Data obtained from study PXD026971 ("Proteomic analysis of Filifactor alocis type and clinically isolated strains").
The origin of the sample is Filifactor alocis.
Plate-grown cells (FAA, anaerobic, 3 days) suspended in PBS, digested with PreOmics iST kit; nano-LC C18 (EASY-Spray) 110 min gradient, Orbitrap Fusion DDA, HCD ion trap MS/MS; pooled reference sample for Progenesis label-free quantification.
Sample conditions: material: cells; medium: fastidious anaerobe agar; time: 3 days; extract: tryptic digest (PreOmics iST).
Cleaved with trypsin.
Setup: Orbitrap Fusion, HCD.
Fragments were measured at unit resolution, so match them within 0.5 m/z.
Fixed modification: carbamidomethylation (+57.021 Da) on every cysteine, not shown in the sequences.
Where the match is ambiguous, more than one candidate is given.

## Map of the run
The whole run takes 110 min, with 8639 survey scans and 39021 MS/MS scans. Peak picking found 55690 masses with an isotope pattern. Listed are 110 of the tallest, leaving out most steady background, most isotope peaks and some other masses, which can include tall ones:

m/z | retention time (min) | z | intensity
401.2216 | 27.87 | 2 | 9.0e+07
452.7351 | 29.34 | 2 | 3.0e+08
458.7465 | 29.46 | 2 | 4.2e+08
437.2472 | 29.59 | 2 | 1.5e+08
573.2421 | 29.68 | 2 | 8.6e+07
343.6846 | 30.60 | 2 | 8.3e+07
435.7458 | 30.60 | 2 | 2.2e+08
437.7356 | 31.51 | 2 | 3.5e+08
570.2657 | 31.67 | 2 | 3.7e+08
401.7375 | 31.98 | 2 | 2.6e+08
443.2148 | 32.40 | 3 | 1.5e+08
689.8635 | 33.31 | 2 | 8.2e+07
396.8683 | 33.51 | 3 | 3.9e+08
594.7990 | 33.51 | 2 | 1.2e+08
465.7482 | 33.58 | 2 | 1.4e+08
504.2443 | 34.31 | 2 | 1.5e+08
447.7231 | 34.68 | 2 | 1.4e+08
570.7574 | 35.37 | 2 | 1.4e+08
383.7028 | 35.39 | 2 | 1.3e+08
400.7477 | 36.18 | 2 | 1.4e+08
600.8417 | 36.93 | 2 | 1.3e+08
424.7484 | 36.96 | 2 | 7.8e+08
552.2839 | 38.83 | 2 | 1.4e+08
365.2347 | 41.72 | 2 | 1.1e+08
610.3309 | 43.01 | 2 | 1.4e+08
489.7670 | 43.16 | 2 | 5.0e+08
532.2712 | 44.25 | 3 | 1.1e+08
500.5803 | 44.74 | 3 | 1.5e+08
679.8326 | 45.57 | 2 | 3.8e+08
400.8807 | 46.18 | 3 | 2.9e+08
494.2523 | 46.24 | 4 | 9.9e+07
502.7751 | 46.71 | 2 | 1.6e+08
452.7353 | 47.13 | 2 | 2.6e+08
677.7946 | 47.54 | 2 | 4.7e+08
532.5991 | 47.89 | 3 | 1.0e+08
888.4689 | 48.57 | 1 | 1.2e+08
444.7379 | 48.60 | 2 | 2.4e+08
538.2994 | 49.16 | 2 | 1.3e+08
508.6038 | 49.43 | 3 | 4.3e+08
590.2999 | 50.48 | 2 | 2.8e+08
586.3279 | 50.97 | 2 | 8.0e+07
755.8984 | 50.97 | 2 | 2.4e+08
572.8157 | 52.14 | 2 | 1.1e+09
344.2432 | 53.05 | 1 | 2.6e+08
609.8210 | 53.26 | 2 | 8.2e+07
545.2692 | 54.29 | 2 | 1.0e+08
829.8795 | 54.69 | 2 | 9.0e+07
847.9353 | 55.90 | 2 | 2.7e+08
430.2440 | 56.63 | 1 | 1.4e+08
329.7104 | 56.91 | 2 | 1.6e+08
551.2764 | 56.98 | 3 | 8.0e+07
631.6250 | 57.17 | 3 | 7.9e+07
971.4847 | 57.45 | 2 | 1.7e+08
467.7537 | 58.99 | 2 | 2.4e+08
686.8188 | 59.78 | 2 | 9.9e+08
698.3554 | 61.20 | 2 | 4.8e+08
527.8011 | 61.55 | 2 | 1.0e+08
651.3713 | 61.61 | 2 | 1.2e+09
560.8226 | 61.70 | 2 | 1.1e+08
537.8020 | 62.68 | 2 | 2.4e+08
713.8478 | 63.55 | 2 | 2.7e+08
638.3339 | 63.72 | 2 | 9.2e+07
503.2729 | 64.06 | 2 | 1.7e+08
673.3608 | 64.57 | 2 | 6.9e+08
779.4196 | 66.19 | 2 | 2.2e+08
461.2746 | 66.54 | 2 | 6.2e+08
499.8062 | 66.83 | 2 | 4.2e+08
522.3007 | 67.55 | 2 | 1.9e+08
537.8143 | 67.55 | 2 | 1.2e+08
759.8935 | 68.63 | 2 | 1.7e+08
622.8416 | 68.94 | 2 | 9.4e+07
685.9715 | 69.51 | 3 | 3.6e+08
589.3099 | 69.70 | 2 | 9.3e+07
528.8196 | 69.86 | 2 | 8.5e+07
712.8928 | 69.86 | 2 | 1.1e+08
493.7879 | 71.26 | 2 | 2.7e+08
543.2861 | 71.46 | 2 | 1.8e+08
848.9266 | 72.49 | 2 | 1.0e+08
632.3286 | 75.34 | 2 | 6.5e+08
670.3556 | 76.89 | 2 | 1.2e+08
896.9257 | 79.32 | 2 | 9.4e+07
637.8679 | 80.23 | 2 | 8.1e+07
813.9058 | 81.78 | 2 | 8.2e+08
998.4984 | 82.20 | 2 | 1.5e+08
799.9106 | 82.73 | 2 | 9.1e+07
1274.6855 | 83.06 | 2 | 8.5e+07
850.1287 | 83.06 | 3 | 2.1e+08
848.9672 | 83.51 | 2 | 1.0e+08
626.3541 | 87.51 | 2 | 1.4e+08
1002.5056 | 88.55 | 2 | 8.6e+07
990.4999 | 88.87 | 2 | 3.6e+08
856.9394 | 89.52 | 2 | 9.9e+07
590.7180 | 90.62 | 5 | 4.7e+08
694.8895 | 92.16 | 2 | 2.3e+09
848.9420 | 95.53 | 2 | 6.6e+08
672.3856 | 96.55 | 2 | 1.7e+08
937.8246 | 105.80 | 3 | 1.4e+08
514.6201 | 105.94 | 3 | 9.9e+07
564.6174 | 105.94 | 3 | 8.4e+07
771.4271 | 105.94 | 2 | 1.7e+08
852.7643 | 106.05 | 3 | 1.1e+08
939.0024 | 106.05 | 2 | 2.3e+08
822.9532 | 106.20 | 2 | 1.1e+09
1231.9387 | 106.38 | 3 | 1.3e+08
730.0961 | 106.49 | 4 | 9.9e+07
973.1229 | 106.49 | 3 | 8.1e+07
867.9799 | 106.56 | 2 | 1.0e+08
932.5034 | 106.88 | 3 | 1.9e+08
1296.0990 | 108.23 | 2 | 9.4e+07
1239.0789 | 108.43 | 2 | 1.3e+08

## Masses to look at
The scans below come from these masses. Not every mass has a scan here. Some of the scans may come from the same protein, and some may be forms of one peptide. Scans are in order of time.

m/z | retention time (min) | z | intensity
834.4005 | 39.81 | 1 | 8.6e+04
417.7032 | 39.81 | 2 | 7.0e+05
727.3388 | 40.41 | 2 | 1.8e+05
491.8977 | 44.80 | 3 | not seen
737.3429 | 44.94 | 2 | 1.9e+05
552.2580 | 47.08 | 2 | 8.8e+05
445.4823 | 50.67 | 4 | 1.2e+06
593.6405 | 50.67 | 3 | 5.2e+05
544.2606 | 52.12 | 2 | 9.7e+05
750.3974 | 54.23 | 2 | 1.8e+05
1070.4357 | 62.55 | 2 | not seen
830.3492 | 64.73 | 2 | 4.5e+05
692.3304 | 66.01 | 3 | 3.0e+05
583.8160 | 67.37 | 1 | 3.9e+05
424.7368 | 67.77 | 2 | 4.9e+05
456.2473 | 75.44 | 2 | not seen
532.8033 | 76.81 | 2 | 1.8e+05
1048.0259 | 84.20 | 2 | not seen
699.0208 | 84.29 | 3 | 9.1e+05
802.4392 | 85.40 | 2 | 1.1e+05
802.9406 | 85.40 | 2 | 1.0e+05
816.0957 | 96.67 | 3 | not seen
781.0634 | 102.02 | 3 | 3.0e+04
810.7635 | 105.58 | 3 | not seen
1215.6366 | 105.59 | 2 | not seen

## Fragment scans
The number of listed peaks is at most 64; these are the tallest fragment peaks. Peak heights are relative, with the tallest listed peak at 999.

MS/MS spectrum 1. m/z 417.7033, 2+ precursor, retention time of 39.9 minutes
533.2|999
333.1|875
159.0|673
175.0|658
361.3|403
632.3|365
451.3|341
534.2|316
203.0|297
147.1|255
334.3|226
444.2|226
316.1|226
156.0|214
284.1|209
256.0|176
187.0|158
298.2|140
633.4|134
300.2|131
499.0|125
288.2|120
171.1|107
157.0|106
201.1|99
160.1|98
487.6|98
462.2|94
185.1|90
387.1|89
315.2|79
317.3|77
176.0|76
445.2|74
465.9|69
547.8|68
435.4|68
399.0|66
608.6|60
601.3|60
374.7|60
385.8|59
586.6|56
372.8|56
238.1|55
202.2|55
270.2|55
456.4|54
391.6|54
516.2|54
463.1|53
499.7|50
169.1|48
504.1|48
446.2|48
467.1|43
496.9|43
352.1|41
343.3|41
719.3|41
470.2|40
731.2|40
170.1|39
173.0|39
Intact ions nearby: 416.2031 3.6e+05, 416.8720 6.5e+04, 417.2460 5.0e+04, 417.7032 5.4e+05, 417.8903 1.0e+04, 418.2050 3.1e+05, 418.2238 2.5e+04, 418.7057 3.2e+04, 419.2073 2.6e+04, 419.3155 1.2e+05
Peptide candidates:
#1 DSVAEWK [firm]
Protein: Anaerobic ribonucleoside-triphosphate reductase (nrdD, D6GQE0)
Fragment ions:
147.1	y_1
333.1	y_2
462.2	y_3
533.2	y_4
632.3	y_5
719.3	y_6
203.0	b_2
315.2	y_2-H2O
316.1	y_2-NH3
444.2	y_3-H2O
516.2	y_4-NH3
185.1	b_2-H2O
284.1	b_3-H2O
175.0	a_2
159.0	W immonium
534.2	y_4 13C
633.4	y_5 13C

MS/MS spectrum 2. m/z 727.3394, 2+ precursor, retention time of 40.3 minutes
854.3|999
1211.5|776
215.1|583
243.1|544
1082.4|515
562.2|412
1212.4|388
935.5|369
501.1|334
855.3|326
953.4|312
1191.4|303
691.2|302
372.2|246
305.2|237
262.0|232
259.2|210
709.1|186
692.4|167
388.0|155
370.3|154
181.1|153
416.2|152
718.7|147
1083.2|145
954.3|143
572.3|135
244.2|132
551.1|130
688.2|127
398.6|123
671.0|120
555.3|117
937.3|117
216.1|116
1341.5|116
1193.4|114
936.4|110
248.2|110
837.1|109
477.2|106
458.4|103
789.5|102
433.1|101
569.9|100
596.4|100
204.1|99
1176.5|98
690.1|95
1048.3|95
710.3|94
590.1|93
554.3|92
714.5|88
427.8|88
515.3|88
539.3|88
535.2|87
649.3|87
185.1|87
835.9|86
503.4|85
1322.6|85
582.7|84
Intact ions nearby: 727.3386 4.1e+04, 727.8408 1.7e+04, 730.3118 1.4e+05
Peptide candidates:
#1 IEEEVYEEQGTK [firm]
Protein: GTPase HflX (hflX, D6GQG8)
Fragment ions:
248.2	y_2
305.2	y_3
433.1	y_4
562.2	y_5
691.2	y_6
854.3	y_7
427.8	y_7++
953.4	y_8
477.2	y_8++
1082.4	y_9
1211.5	y_10
243.1	b_2
372.2	b_3
501.1	b_4
215.1	a_2
572.3	a_5
692.4	y_6 13C
855.3	y_7 13C
954.3	y_8 13C
1083.2	y_9 13C
1212.4	y_10 13C

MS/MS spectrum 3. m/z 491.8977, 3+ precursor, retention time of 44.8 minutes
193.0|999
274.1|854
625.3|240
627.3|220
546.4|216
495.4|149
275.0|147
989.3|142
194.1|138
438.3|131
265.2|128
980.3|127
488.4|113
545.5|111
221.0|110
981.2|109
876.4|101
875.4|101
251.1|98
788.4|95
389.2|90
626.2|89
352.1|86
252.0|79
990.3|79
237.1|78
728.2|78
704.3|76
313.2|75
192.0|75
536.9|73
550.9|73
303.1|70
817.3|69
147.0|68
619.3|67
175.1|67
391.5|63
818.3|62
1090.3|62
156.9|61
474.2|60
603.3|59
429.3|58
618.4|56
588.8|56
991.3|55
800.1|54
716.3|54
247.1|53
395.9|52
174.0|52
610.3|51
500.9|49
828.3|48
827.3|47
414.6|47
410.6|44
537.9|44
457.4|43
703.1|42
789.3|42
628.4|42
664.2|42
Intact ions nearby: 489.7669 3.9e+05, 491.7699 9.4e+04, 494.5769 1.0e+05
Peptide candidates:
#1 GYYTNSYHVDVR [firm]
Protein: Anaerobic ribonucleoside-triphosphate reductase (nrdD, D6GQE0)
Fragment ions:
175.1	y_1
274.1	y_2
389.2	y_3
488.4	y_4
625.3	y_5
313.2	y_5++
788.4	y_6
875.4	y_7
438.3	y_7++
989.3	y_8
495.4	y_8++
545.5	y_9++
627.3	y_10++
221.0	b_2
193.0	a_2
626.2	y_5 13C
789.3	y_6 13C
990.3	y_8 13C

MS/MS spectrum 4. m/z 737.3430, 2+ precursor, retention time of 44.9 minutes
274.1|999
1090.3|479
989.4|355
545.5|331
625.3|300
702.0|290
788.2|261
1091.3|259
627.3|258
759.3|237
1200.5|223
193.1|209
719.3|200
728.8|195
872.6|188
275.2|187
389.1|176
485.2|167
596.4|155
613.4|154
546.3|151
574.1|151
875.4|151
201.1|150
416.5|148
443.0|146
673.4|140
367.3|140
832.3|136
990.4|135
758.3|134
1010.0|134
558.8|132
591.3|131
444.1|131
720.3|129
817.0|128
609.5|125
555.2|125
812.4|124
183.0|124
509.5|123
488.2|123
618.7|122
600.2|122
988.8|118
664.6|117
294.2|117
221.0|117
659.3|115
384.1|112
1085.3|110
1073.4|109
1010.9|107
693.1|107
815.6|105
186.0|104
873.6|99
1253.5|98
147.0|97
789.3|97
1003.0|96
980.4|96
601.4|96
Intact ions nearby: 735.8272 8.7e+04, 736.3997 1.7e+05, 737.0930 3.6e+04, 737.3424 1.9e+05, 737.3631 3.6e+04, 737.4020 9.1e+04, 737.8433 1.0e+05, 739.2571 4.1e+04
The same neutral mass as scan 3, in a different charge state and at about the same time. The peaks in common include that scan's y_3, y_4, y_5, y_6, y_7, y_8, y_9++ and y_10++.
Peptide candidates:
#1 GYYTNSYHVDVR [firm]
Protein: Anaerobic ribonucleoside-triphosphate reductase (nrdD, D6GQE0)
Fragment ions:
274.1	y_2
389.1	y_3
488.2	y_4
625.3	y_5
788.2	y_6
875.4	y_7
989.4	y_8
1090.3	y_9
545.5	y_9++
1253.5	y_10
627.3	y_10++
221.0	b_2
384.1	b_3
485.2	b_4
1085.3	b_9
1200.5	b_10
1073.4	y_9-NH3
832.3	b_7-NH3
193.1	a_2
789.3	y_6 13C
990.4	y_8 13C
1091.3	y_9 13C

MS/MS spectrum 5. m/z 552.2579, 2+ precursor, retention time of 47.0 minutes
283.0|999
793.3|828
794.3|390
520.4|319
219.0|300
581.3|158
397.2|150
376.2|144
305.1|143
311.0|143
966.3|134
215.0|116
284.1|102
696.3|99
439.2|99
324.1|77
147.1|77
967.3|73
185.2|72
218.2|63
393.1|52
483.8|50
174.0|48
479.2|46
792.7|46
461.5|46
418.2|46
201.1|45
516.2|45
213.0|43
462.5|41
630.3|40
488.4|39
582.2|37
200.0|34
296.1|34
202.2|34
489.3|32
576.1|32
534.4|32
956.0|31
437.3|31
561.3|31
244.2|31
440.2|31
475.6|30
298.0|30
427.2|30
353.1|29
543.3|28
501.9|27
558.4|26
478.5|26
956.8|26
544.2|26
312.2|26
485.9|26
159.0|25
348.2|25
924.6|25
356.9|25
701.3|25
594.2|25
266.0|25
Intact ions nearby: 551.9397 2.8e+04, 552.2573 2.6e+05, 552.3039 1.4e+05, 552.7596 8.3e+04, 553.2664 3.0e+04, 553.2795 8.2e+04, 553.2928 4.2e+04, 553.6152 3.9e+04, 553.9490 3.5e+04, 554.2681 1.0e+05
Peptide candidates:
#1 M[Oxidation]YPDYISAK [firm]
Protein: Anaerobic ribonucleoside-triphosphate reductase (nrdD, D6GQE0)
Fragment ions:
147.1	y_1
218.2	y_2
305.1	y_3
418.2	y_4
581.3	y_5
696.3	y_6
793.3	y_7
397.2	y_7++
311.0	b_2
283.0	a_2
582.2	y_5 13C
794.3	y_7 13C

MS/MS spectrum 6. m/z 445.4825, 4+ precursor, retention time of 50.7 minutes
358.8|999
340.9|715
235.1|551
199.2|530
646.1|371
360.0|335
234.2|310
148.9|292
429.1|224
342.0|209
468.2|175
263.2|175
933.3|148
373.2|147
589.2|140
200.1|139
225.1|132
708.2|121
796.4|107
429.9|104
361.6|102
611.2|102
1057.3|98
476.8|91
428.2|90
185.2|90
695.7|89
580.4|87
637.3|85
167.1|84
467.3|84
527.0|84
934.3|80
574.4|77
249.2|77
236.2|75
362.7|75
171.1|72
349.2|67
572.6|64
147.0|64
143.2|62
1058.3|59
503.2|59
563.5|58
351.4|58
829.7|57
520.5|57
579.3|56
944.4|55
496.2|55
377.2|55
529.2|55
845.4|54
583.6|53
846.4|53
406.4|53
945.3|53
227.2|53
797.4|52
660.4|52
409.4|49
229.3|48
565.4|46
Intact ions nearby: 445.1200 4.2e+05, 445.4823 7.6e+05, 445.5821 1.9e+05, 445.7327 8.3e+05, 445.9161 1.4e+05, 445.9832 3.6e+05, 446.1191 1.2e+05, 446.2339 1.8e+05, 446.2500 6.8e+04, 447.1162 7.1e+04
Peptide candidates:
#1 LIYVLDEHNVHPDSK [firm]
Protein: Anaerobic ribonucleoside-triphosphate reductase (nrdD, D6GQE0)
Fragment ions:
147.0	y_1
234.2	y_2
349.2	y_3
796.4	y_7
933.3	y_8
467.3	y_8++
589.2	y_10++
646.1	y_11++
695.7	y_12++
227.2	b_2
428.2	y_4-H2O
429.1	y_4-NH3
565.4	y_5-H2O
580.4	y_10-H2O++
199.2	a_2
797.4	y_7 13C
934.3	y_8 13C

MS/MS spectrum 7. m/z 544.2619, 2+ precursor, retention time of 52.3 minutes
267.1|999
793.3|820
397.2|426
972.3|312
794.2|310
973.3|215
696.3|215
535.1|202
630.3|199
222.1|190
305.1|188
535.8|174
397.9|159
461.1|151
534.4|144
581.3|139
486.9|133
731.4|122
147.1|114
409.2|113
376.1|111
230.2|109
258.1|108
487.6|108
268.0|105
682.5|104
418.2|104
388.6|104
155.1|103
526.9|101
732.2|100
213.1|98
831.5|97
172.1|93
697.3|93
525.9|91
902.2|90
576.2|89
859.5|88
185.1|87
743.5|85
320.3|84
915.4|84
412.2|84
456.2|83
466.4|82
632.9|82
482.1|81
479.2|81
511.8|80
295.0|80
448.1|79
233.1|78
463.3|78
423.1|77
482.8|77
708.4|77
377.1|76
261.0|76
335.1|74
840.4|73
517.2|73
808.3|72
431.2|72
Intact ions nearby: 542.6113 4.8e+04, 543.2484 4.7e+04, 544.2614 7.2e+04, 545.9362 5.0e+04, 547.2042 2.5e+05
Against scan 5, this peptide measures about 15.99 Da lighter. The peaks in common include scan 5's y_1, y_3, y_4, y_5, y_6, y_7 and y_7++. Shifted by that mass: scan 5's b_2 to 295.0.
Peptide candidates:
#1 MYPDYISAK [firm]
Protein: Anaerobic ribonucleoside-triphosphate reductase (nrdD, D6GQE0)
Fragment ions:
147.1	y_1
305.1	y_3
418.2	y_4
581.3	y_5
696.3	y_6
793.3	y_7
397.2	y_7++
295.0	b_2
267.1	a_2
479.2	a_4 or y_8++
535.1	precursor-H2O++
697.3	y_6 13C
794.2	y_7 13C

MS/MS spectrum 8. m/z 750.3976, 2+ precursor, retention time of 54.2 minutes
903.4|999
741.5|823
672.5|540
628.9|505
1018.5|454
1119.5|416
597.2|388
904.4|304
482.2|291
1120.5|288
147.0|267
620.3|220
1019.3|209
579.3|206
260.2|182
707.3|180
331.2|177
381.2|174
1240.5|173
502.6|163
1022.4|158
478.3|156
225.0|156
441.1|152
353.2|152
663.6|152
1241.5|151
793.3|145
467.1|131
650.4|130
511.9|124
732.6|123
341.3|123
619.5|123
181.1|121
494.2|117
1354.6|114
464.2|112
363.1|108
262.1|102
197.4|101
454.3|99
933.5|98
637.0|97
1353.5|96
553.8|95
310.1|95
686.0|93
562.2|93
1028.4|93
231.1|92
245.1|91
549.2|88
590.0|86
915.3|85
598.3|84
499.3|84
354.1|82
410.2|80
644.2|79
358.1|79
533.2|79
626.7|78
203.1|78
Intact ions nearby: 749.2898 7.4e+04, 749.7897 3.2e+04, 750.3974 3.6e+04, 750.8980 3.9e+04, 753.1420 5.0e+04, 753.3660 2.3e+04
Peptide candidates:
#1 GVSHTDPVGTAFALK [firm]
Protein: Anaerobic ribonucleoside-triphosphate reductase (nrdD, D6GQE0)
Fragment ions:
147.0	y_1
260.2	y_2
331.2	y_3
478.3	y_4
549.2	y_5
650.4	y_6
707.3	y_7
903.4	y_9
1018.5	y_10
1119.5	y_11
628.9	y_12++
672.5	y_13++
381.2	b_4
482.2	b_5
597.2	b_6
793.3	b_8
1022.4	b_11
1240.5	b_13
1353.5	b_14
363.1	b_4-H2O
464.2	b_5-H2O
353.2	a_4
454.3	a_5
741.5	precursor-H2O++
598.3	b_6 13C
904.4	y_9 13C
1019.3	y_10 13C
1120.5	y_11 13C
1241.5	b_13 13C

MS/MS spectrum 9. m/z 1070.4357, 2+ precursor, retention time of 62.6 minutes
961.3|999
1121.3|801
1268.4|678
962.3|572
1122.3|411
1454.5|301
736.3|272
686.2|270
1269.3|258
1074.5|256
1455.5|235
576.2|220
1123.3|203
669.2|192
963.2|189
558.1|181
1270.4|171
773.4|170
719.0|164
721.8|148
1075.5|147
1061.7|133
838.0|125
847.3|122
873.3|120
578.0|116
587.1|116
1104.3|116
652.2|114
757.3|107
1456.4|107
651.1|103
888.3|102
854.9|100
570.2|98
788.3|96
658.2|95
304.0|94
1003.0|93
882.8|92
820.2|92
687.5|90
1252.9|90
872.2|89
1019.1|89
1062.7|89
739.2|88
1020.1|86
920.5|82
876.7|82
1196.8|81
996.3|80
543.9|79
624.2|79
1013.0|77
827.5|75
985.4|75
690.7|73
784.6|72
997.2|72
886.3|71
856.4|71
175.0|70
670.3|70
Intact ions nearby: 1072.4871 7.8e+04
Peptide candidates:
#1 VDDNNQWFCPQCGNTER [firm]
Protein: Anaerobic ribonucleoside-triphosphate reductase (nrdD, D6GQE0)
Fragment ions:
175.0	y_1
304.0	y_2
576.2	y_5
736.3	y_6
961.3	y_8
1121.3	y_9
1268.4	y_10
1454.5	y_11
558.1	b_5
686.2	b_6
872.2	b_7
847.3	y_7-NH3
669.2	b_6-NH3
658.2	a_6
670.3	b_6-NH3 13C
962.3	y_8 13C
1122.3	y_9 13C
1269.3	y_10 13C
1455.5	y_11 13C

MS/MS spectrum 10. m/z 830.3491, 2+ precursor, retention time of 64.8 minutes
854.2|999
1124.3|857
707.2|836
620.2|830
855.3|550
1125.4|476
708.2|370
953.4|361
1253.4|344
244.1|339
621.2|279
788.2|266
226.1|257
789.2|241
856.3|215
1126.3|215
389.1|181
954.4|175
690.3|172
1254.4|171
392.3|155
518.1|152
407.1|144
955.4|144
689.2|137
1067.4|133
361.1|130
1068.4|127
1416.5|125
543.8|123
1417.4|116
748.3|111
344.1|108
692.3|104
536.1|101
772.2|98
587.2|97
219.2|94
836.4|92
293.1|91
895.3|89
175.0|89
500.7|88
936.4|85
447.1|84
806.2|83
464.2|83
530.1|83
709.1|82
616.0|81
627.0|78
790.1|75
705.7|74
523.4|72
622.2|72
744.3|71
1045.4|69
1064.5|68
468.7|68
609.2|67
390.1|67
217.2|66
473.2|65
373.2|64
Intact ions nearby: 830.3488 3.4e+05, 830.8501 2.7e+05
Peptide candidates:
#1 ENYEGNVFSPMGCR [firm]
Protein: Anaerobic ribonucleoside-triphosphate reductase (nrdD, D6GQE0)
Fragment ions:
175.0	y_1
620.2	y_5
854.2	y_7
953.4	y_8
1067.4	y_9
1124.3	y_10
1253.4	y_11
1416.5	y_12
244.1	b_2
407.1	b_3
536.1	b_4
806.2	b_7
836.4	y_7-H2O
226.1	b_2-H2O
389.1	b_3-H2O
518.1	b_4-H2O
788.2	b_7-H2O
689.2	y_6-H2O or b_6-H2O
690.3	y_6-NH3 or b_6-NH3
707.2	y_6 or b_6
936.4	y_8-NH3 or b_8-NH3
621.2	y_5 13C
855.3	y_7 13C
954.4	y_8 13C
1125.4	y_10 13C
1254.4	y_11 13C
1417.4	y_12 13C

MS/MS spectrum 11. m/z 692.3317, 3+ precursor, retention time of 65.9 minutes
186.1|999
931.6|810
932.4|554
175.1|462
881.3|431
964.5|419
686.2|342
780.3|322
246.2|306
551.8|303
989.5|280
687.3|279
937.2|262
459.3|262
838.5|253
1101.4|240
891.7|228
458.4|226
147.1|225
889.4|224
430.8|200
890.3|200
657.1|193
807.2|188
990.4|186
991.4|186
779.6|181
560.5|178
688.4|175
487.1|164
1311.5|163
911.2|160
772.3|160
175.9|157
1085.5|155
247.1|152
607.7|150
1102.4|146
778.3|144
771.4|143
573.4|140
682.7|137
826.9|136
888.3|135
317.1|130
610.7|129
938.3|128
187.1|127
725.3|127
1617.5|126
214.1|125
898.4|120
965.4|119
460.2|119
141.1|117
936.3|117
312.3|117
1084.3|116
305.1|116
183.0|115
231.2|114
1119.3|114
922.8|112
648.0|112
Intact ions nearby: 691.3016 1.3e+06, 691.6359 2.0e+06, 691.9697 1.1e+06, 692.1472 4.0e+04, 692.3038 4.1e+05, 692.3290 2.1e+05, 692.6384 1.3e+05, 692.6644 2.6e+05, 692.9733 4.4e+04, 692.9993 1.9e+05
Peptide candidates:
#1 NVTSDCSPIHWQYGAIAR [firm]
Protein: Anaerobic ribonucleoside-triphosphate reductase (nrdD, D6GQE0)
Fragment ions:
175.1	y_1
246.2	y_2
487.1	y_5
778.3	y_7
964.5	y_8
1101.4	y_9
551.8	y_9++
607.7	y_10++
1311.5	y_11
780.3	y_13++
881.3	y_15++
931.6	y_16++
214.1	b_2
186.1	a_2
686.2	precursor-H2O+++
965.4	y_8 13C
1102.4	y_9 13C

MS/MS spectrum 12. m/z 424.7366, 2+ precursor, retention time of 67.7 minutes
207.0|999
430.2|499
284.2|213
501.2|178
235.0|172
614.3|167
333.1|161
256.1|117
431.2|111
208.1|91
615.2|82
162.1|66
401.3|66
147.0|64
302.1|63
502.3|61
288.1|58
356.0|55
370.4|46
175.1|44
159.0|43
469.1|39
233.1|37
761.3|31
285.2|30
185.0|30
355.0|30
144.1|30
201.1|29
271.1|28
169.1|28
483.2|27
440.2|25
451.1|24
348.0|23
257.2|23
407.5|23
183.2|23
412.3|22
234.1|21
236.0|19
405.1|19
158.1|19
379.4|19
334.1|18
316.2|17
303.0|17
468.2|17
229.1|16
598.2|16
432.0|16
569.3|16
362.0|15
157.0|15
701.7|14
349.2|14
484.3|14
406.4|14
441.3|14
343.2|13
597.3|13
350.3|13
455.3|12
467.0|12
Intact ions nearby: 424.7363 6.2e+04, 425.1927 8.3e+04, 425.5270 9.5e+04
Peptide candidates:
#1 SFLAPWK [firm]
Protein: Anaerobic ribonucleoside-triphosphate reductase (nrdD, D6GQE0)
Fragment ions:
147.0	y_1
333.1	y_2
430.2	y_3
501.2	y_4
614.3	y_5
761.3	y_6
235.0	b_2
348.0	b_3
483.2	y_4-H2O
207.0	a_2
159.0	W immonium
431.2	y_3 13C
502.3	y_4 13C
615.2	y_5 13C

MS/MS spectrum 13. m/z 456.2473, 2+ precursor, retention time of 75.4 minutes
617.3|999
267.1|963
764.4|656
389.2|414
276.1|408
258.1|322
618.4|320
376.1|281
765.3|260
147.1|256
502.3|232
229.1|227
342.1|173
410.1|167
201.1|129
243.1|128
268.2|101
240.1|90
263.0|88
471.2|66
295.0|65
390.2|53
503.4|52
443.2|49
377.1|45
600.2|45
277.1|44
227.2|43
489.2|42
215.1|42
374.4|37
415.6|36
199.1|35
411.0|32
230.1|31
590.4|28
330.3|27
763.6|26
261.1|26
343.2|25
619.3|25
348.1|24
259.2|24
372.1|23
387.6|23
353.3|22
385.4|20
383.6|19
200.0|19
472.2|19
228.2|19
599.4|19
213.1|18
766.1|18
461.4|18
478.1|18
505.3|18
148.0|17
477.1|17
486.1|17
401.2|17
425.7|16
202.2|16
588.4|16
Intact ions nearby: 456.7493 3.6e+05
Peptide candidates:
#1 FFDILEK [firm]
Protein: Anaerobic ribonucleoside-triphosphate reductase (nrdD, D6GQE0)
Fragment ions:
147.1	y_1
276.1	y_2
389.2	y_3
502.3	y_4
617.3	y_5
764.4	y_6
295.0	b_2
410.1	b_3
258.1	y_2-H2O
372.1	y_3-NH3
600.2	y_5-NH3
267.1	a_2
390.2	y_3 13C
411.0	b_3 13C
503.4	y_4 13C
618.4	y_5 13C

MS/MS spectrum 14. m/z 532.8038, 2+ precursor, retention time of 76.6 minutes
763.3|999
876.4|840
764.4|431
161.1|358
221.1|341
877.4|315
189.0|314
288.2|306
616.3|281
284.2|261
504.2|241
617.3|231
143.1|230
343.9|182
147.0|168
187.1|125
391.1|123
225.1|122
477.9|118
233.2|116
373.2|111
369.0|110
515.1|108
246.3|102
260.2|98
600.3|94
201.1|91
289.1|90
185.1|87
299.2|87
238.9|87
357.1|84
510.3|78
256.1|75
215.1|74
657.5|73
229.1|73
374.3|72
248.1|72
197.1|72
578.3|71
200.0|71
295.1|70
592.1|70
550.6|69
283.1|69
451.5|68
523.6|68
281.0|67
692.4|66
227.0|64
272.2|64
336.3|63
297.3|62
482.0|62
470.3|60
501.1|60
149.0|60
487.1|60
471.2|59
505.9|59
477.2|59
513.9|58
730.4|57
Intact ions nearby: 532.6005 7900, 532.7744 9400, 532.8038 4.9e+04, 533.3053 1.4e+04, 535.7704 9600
Peptide candidates:
#1 STLFNELLK [firm]
Protein: GTPase HflX (hflX, D6GQG8)
Fragment ions:
147.0	y_1
260.2	y_2
373.2	y_3
616.3	y_5
763.3	y_6
876.4	y_7
189.0	b_2
284.2	b_3-H2O
161.1	a_2
764.4	y_6 13C
877.4	y_7 13C

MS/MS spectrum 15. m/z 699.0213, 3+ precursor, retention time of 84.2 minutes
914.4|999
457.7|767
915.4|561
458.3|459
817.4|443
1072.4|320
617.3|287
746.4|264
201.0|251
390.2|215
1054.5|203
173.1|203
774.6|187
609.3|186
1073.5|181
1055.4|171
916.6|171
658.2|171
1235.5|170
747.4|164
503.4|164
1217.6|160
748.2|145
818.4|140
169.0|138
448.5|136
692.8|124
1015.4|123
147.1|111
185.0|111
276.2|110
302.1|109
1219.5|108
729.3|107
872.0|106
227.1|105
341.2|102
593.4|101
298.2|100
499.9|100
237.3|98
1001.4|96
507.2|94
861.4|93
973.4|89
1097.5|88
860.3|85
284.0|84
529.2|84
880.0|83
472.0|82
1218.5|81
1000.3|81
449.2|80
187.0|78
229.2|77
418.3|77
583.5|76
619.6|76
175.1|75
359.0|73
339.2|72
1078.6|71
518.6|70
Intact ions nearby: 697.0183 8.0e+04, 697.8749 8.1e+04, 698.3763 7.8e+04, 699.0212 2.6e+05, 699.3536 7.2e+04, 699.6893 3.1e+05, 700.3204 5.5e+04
Peptide candidates:
#1 AETGIGFALYGTPAENLTNR [firm]
Protein: Anaerobic ribonucleoside-triphosphate reductase (nrdD, D6GQE0)
Fragment ions:
175.1	y_1
390.2	y_3
617.3	y_5
746.4	y_6
817.4	y_7
914.4	y_8
457.7	y_8++
1015.4	y_9
1072.4	y_10
1235.5	y_11
201.0	b_2
302.1	b_3
359.0	b_4
529.2	b_6
1054.5	y_10-H2O
609.3	y_11-H2O++
284.0	b_3-H2O
341.2	b_4-H2O
658.2	b_7-H2O
173.1	a_2
503.4	y_4 or b_10-H2O++
729.3	b_8-H2O or y_6-NH3
818.4	y_7 13C
915.4	y_8 13C
1055.4	y_10-H2O 13C
1073.5	y_10 13C

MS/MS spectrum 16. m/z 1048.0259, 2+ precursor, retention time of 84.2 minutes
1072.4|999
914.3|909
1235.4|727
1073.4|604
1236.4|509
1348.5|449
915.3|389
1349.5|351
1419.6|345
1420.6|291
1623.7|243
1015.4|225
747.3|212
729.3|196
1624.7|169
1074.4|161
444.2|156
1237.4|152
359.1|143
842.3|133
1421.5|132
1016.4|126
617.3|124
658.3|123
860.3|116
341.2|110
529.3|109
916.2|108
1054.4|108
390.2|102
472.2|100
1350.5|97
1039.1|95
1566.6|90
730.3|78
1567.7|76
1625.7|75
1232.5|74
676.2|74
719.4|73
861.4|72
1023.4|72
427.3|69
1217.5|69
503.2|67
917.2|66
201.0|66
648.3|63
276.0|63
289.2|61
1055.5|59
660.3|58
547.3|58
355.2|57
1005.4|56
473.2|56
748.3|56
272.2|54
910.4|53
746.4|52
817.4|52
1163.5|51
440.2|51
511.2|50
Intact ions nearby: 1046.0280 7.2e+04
The same neutral mass as scan 15, in a different charge state and at about the same time. Recurring here: scan 15's y_3, y_5, y_6, y_7, y_8, y_9, y_10 and y_11.
Peptide candidates:
#1 AETGIGFALYGTPAENLTNR [firm]
Protein: Anaerobic ribonucleoside-triphosphate reductase (nrdD, D6GQE0)
Fragment ions:
289.2	y_2
390.2	y_3
503.2	y_4
617.3	y_5
746.4	y_6
817.4	y_7
914.3	y_8
1015.4	y_9
1072.4	y_10
1235.4	y_11
1348.5	y_12
1419.6	y_13
1566.6	y_14
1623.7	y_15
201.0	b_2
359.1	b_4
472.2	b_5
529.3	b_6
676.2	b_7
747.3	b_8
860.3	b_9
1023.4	b_10
1054.4	y_10-H2O
1217.5	y_11-H2O
341.2	b_4-H2O
511.2	b_6-H2O
658.3	b_7-H2O
842.3	b_9-H2O
1005.4	b_10-H2O
1163.5	b_12-H2O
444.2	a_5
648.3	a_7
729.3	b_8-H2O or y_6-NH3
1039.1	precursor-H2O++
748.3	b_8 13C
861.4	b_9 13C
915.3	y_8 13C
1016.4	y_9 13C
1073.4	y_10 13C
1236.4	y_11 13C
1420.6	y_13 13C
1567.7	y_14 13C
1624.7	y_15 13C

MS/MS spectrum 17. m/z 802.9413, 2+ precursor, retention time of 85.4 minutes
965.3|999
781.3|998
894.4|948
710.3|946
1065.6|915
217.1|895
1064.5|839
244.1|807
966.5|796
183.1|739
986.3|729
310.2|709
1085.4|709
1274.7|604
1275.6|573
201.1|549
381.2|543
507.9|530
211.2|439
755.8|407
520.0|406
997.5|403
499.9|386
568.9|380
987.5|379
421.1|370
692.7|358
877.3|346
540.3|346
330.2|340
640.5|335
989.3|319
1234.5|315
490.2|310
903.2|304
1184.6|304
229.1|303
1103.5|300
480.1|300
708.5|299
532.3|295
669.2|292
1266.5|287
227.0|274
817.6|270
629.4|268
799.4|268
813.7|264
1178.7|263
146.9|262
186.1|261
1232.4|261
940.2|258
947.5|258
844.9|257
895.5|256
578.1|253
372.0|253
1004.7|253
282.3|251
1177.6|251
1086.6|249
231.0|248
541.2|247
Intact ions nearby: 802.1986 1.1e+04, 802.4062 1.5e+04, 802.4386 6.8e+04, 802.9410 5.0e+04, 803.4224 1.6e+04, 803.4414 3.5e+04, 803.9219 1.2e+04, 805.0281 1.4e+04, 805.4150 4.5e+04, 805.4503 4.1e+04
Peptide candidates:
#1 SELPIVALAGYTNAGK isolated at M+1 [firm]
Protein: GTPase HflX (hflX, D6GQG8)
Fragment ions:
146.9	y_1
490.2	y_5
781.3	y_8
894.4	y_9
965.3	y_10
1064.5	y_11
1177.6	y_12
1274.7	y_13
217.1	b_2
330.2	b_3
540.3	b_5
186.1	y_2-H2O
947.5	y_10-H2O
710.3	y_7 or b_7
895.5	y_9 13C
1275.6	y_13 13C

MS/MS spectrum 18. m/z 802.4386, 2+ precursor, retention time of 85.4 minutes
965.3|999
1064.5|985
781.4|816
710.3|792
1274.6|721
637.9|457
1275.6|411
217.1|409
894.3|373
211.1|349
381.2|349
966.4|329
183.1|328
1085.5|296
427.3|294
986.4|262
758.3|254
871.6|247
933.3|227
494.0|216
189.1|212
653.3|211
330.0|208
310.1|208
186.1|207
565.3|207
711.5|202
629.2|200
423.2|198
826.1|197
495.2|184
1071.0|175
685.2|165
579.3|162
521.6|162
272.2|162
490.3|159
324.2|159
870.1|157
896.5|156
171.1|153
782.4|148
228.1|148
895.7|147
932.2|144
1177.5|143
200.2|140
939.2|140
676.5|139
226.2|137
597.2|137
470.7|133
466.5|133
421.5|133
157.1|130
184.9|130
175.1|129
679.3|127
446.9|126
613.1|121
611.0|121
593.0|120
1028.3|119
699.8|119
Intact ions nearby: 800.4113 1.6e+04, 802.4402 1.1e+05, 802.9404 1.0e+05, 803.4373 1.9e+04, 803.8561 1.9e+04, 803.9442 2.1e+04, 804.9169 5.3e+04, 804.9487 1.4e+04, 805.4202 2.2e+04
Peptide candidates:
#1 SELPIVALAGYTNAGK [firm]
Protein: GTPase HflX (hflX, D6GQG8)
Fragment ions:
490.3	y_5
653.3	y_6
781.4	y_8
894.3	y_9
965.3	y_10
1064.5	y_11
1177.5	y_12
1274.6	y_13
637.9	y_13++
217.1	b_2
330.0	b_3
427.3	b_4
186.1	y_2-H2O
189.1	a_2
710.3	y_7 or b_7
782.4	y_8 13C
966.4	y_10 13C
1275.6	y_13 13C

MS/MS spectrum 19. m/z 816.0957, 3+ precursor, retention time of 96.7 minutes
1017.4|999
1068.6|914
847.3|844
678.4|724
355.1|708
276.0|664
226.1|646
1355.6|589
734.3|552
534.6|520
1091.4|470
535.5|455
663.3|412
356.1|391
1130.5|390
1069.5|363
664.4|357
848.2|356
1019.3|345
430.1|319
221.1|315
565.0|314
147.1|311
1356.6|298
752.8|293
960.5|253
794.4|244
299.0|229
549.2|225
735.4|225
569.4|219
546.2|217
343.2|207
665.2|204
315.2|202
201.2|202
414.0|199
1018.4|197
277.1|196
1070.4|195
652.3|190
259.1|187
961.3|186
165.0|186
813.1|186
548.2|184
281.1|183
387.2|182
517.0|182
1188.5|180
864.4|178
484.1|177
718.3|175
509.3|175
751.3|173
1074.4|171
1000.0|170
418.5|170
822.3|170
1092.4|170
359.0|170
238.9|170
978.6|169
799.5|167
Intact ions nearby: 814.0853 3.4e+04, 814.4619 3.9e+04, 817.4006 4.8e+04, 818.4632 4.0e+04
Peptide candidates:
#1 FNM[Oxidation]GVVSLNLPQIGILANGSEEK [firm]
Protein: Anaerobic ribonucleoside-triphosphate reductase (nrdD, D6GQE0)
Fragment ions:
147.1	y_1
276.0	y_2
549.2	y_5
663.3	y_6
734.3	y_7
847.3	y_8
960.5	y_9
1017.4	y_10
509.3	y_10++
1130.5	y_11
1355.6	y_13
678.4	y_13++
1019.3	y_20++
751.3	b_7
864.4	b_8
1091.4	b_10
546.2	b_10++
1188.5	b_11
259.1	y_2-NH3
387.2	y_3-H2O
548.2	b_5-NH3
1074.4	b_10-NH3
735.4	y_7 13C
848.2	y_8 13C
1018.4	y_10 13C
1092.4	b_10 13C
1356.6	y_13 13C

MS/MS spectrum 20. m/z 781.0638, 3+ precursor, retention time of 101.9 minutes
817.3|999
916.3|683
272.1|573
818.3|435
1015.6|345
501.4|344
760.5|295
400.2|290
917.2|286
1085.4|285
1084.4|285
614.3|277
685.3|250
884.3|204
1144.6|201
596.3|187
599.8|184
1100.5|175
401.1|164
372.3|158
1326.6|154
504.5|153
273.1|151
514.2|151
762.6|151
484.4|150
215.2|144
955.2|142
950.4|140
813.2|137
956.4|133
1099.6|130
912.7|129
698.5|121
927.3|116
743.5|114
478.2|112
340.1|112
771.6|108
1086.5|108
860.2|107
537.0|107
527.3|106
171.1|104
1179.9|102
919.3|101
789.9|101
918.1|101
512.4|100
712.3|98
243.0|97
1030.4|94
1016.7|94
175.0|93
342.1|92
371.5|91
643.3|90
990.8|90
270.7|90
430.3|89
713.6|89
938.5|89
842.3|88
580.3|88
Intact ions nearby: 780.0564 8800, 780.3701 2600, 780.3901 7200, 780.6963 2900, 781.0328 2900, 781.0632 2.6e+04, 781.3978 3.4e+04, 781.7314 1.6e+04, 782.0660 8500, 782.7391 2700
Peptide candidates:
#1 ELEELAQAAEIEVVGQMTQPR [firm]
Protein: GTPase HflX (hflX, D6GQG8)
Fragment ions:
175.0	y_1
272.1	y_2
400.2	y_3
501.4	y_4
760.5	y_6
817.3	y_7
916.3	y_8
1015.6	y_9
1144.6	y_10
243.0	b_2
372.3	b_3
614.3	b_5
685.3	b_6
813.2	b_7
884.3	b_8
1326.6	b_12
596.3	b_5-H2O
938.5	b_9-NH3
215.2	a_2
1084.4	b_10 or b_20++
818.3	y_7 13C
917.2	y_8 13C
1016.7	y_9 13C

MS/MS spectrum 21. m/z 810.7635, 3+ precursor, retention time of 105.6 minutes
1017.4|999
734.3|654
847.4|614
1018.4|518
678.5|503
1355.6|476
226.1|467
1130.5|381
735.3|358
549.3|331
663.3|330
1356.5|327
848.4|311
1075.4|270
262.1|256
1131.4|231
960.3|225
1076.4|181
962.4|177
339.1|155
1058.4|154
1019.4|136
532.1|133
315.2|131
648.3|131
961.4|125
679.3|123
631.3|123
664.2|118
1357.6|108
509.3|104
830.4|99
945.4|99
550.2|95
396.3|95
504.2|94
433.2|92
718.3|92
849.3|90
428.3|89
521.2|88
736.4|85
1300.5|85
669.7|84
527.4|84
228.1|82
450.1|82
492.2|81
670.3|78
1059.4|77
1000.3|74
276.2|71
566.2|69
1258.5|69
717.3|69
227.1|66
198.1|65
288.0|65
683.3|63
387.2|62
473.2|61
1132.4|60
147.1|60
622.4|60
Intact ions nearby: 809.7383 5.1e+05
Compared with scan 19, this peptide measures about 16.00 Da lighter. Recurring here: that scan's y_7, y_8, y_9, y_10, y_10++, y_11, y_13 and y_13++. Moved by the same mass: scan 19's b_10 to 1075.4.
Peptide candidates:
#1 FNMGVVSLNLPQIGILANGSEEK [firm]
Protein: Anaerobic ribonucleoside-triphosphate reductase (nrdD, D6GQE0)
Fragment ions:
147.1	y_1
276.2	y_2
492.2	y_4
663.3	y_6
734.3	y_7
847.4	y_8
960.3	y_9
1017.4	y_10
509.3	y_10++
1130.5	y_11
566.2	y_11++
1258.5	y_12
1355.6	y_13
678.5	y_13++
262.1	b_2
450.1	b_4
648.3	b_6
962.4	b_9
1075.4	b_10
1300.5	b_12
387.2	y_3-H2O
1000.3	y_10-NH3
433.2	b_4-NH3
631.3	b_6-NH3
718.3	b_7-NH3
945.4	b_9-NH3
1058.4	b_10-NH3
521.2	a_5
532.1	b_5-NH3 or y_5-NH3
549.3	y_5 or b_5
830.4	b_8-H2O or y_8-NH3
664.2	y_6 13C
961.4	y_9 13C
1018.4	y_10 13C
1059.4	b_10-NH3 13C
1076.4	b_10 13C
1131.4	y_11 13C
1356.5	y_13 13C

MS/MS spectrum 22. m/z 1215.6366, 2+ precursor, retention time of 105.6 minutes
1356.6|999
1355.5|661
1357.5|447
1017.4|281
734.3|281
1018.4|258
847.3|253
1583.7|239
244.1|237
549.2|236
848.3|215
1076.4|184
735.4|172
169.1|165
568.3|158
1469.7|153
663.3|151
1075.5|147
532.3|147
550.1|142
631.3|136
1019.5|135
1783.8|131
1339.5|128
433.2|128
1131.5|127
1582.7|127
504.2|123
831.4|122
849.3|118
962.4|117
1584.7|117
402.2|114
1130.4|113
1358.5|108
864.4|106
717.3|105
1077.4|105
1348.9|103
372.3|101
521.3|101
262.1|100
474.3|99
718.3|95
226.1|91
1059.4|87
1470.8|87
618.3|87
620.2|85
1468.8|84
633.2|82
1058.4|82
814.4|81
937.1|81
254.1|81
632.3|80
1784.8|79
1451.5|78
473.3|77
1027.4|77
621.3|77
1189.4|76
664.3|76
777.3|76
The same neutral mass as scan 21, in a different charge state and at about the same time. Shared peaks include that scan's b_9, b_10, y_6, y_7, y_8, y_10, y_11 and y_13.
Peptide candidates:
#1 FNMGVVSLNLPQIGILANGSEEK [firm]
Protein: Anaerobic ribonucleoside-triphosphate reductase (nrdD, D6GQE0)
Fragment ions:
663.3	y_6
734.3	y_7
847.3	y_8
1017.4	y_10
1130.4	y_11
1355.5	y_13
1468.8	y_14
1582.7	y_15
262.1	b_2
962.4	b_9
1075.5	b_10
1583.7	b_15
244.1	b_2-H2O
433.2	b_4-NH3
631.3	b_6-NH3
717.3	b_7-H2O
831.4	b_8-NH3
1058.4	b_10-NH3
521.3	a_5
620.2	a_6
532.3	b_5-NH3 or y_5-NH3
549.2	y_5 or b_5
664.3	y_6 13C
1584.7	b_15 13C

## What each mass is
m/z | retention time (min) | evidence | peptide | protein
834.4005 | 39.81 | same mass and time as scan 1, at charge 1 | DSVAEWK | nrdD
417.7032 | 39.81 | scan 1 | DSVAEWK | nrdD
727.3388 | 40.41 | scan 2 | IEEEVYEEQGTK | hflX
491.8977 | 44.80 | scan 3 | GYYTNSYHVDVR | nrdD
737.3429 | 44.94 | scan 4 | GYYTNSYHVDVR | nrdD
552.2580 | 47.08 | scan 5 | M[Oxidation]YPDYISAK | nrdD
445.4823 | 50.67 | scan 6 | LIYVLDEHNVHPDSK | nrdD
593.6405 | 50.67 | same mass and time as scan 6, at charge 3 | LIYVLDEHNVHPDSK | nrdD
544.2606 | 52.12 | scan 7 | MYPDYISAK | nrdD
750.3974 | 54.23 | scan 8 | GVSHTDPVGTAFALK | nrdD
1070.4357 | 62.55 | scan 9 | VDDNNQWFCPQCGNTER | nrdD
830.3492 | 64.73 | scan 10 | ENYEGNVFSPMGCR | nrdD
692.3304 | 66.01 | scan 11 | NVTSDCSPIHWQYGAIAR | nrdD
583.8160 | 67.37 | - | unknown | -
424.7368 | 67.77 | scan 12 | SFLAPWK | nrdD
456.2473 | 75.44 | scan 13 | FFDILEK | nrdD
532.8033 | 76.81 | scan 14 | STLFNELLK | hflX
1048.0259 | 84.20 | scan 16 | AETGIGFALYGTPAENLTNR | nrdD
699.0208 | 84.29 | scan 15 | AETGIGFALYGTPAENLTNR | nrdD
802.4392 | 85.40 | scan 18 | SELPIVALAGYTNAGK | hflX
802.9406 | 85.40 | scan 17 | SELPIVALAGYTNAGK isolated at M+1 | hflX
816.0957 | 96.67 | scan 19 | FNM[Oxidation]GVVSLNLPQIGILANGSEEK | nrdD
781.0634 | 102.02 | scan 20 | ELEELAQAAEIEVVGQMTQPR | hflX
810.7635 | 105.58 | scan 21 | FNMGVVSLNLPQIGILANGSEEK | nrdD
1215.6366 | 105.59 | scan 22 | FNMGVVSLNLPQIGILANGSEEK | nrdD

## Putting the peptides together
- Scans 1, 3, 4, 5, 6, 7, 8, 9, 10, 11, 12, 13, 15, 16, 19, 21 and 22: 12 peptides of Anaerobic ribonucleoside-triphosphate reductase (nrdD, D6GQE0). These scans cover residues 346-360, 376-384, 388-408, 420-449, 467-484, 518-532, 539-565, 584-595 and 668-684 of its 717 residues.
- Scans 2, 14, 17, 18 and 20: 4 peptides of GTPase HflX (hflX, D6GQG8). These scans cover residues 35-55, 201-225 and 397-408 of its 428 residues.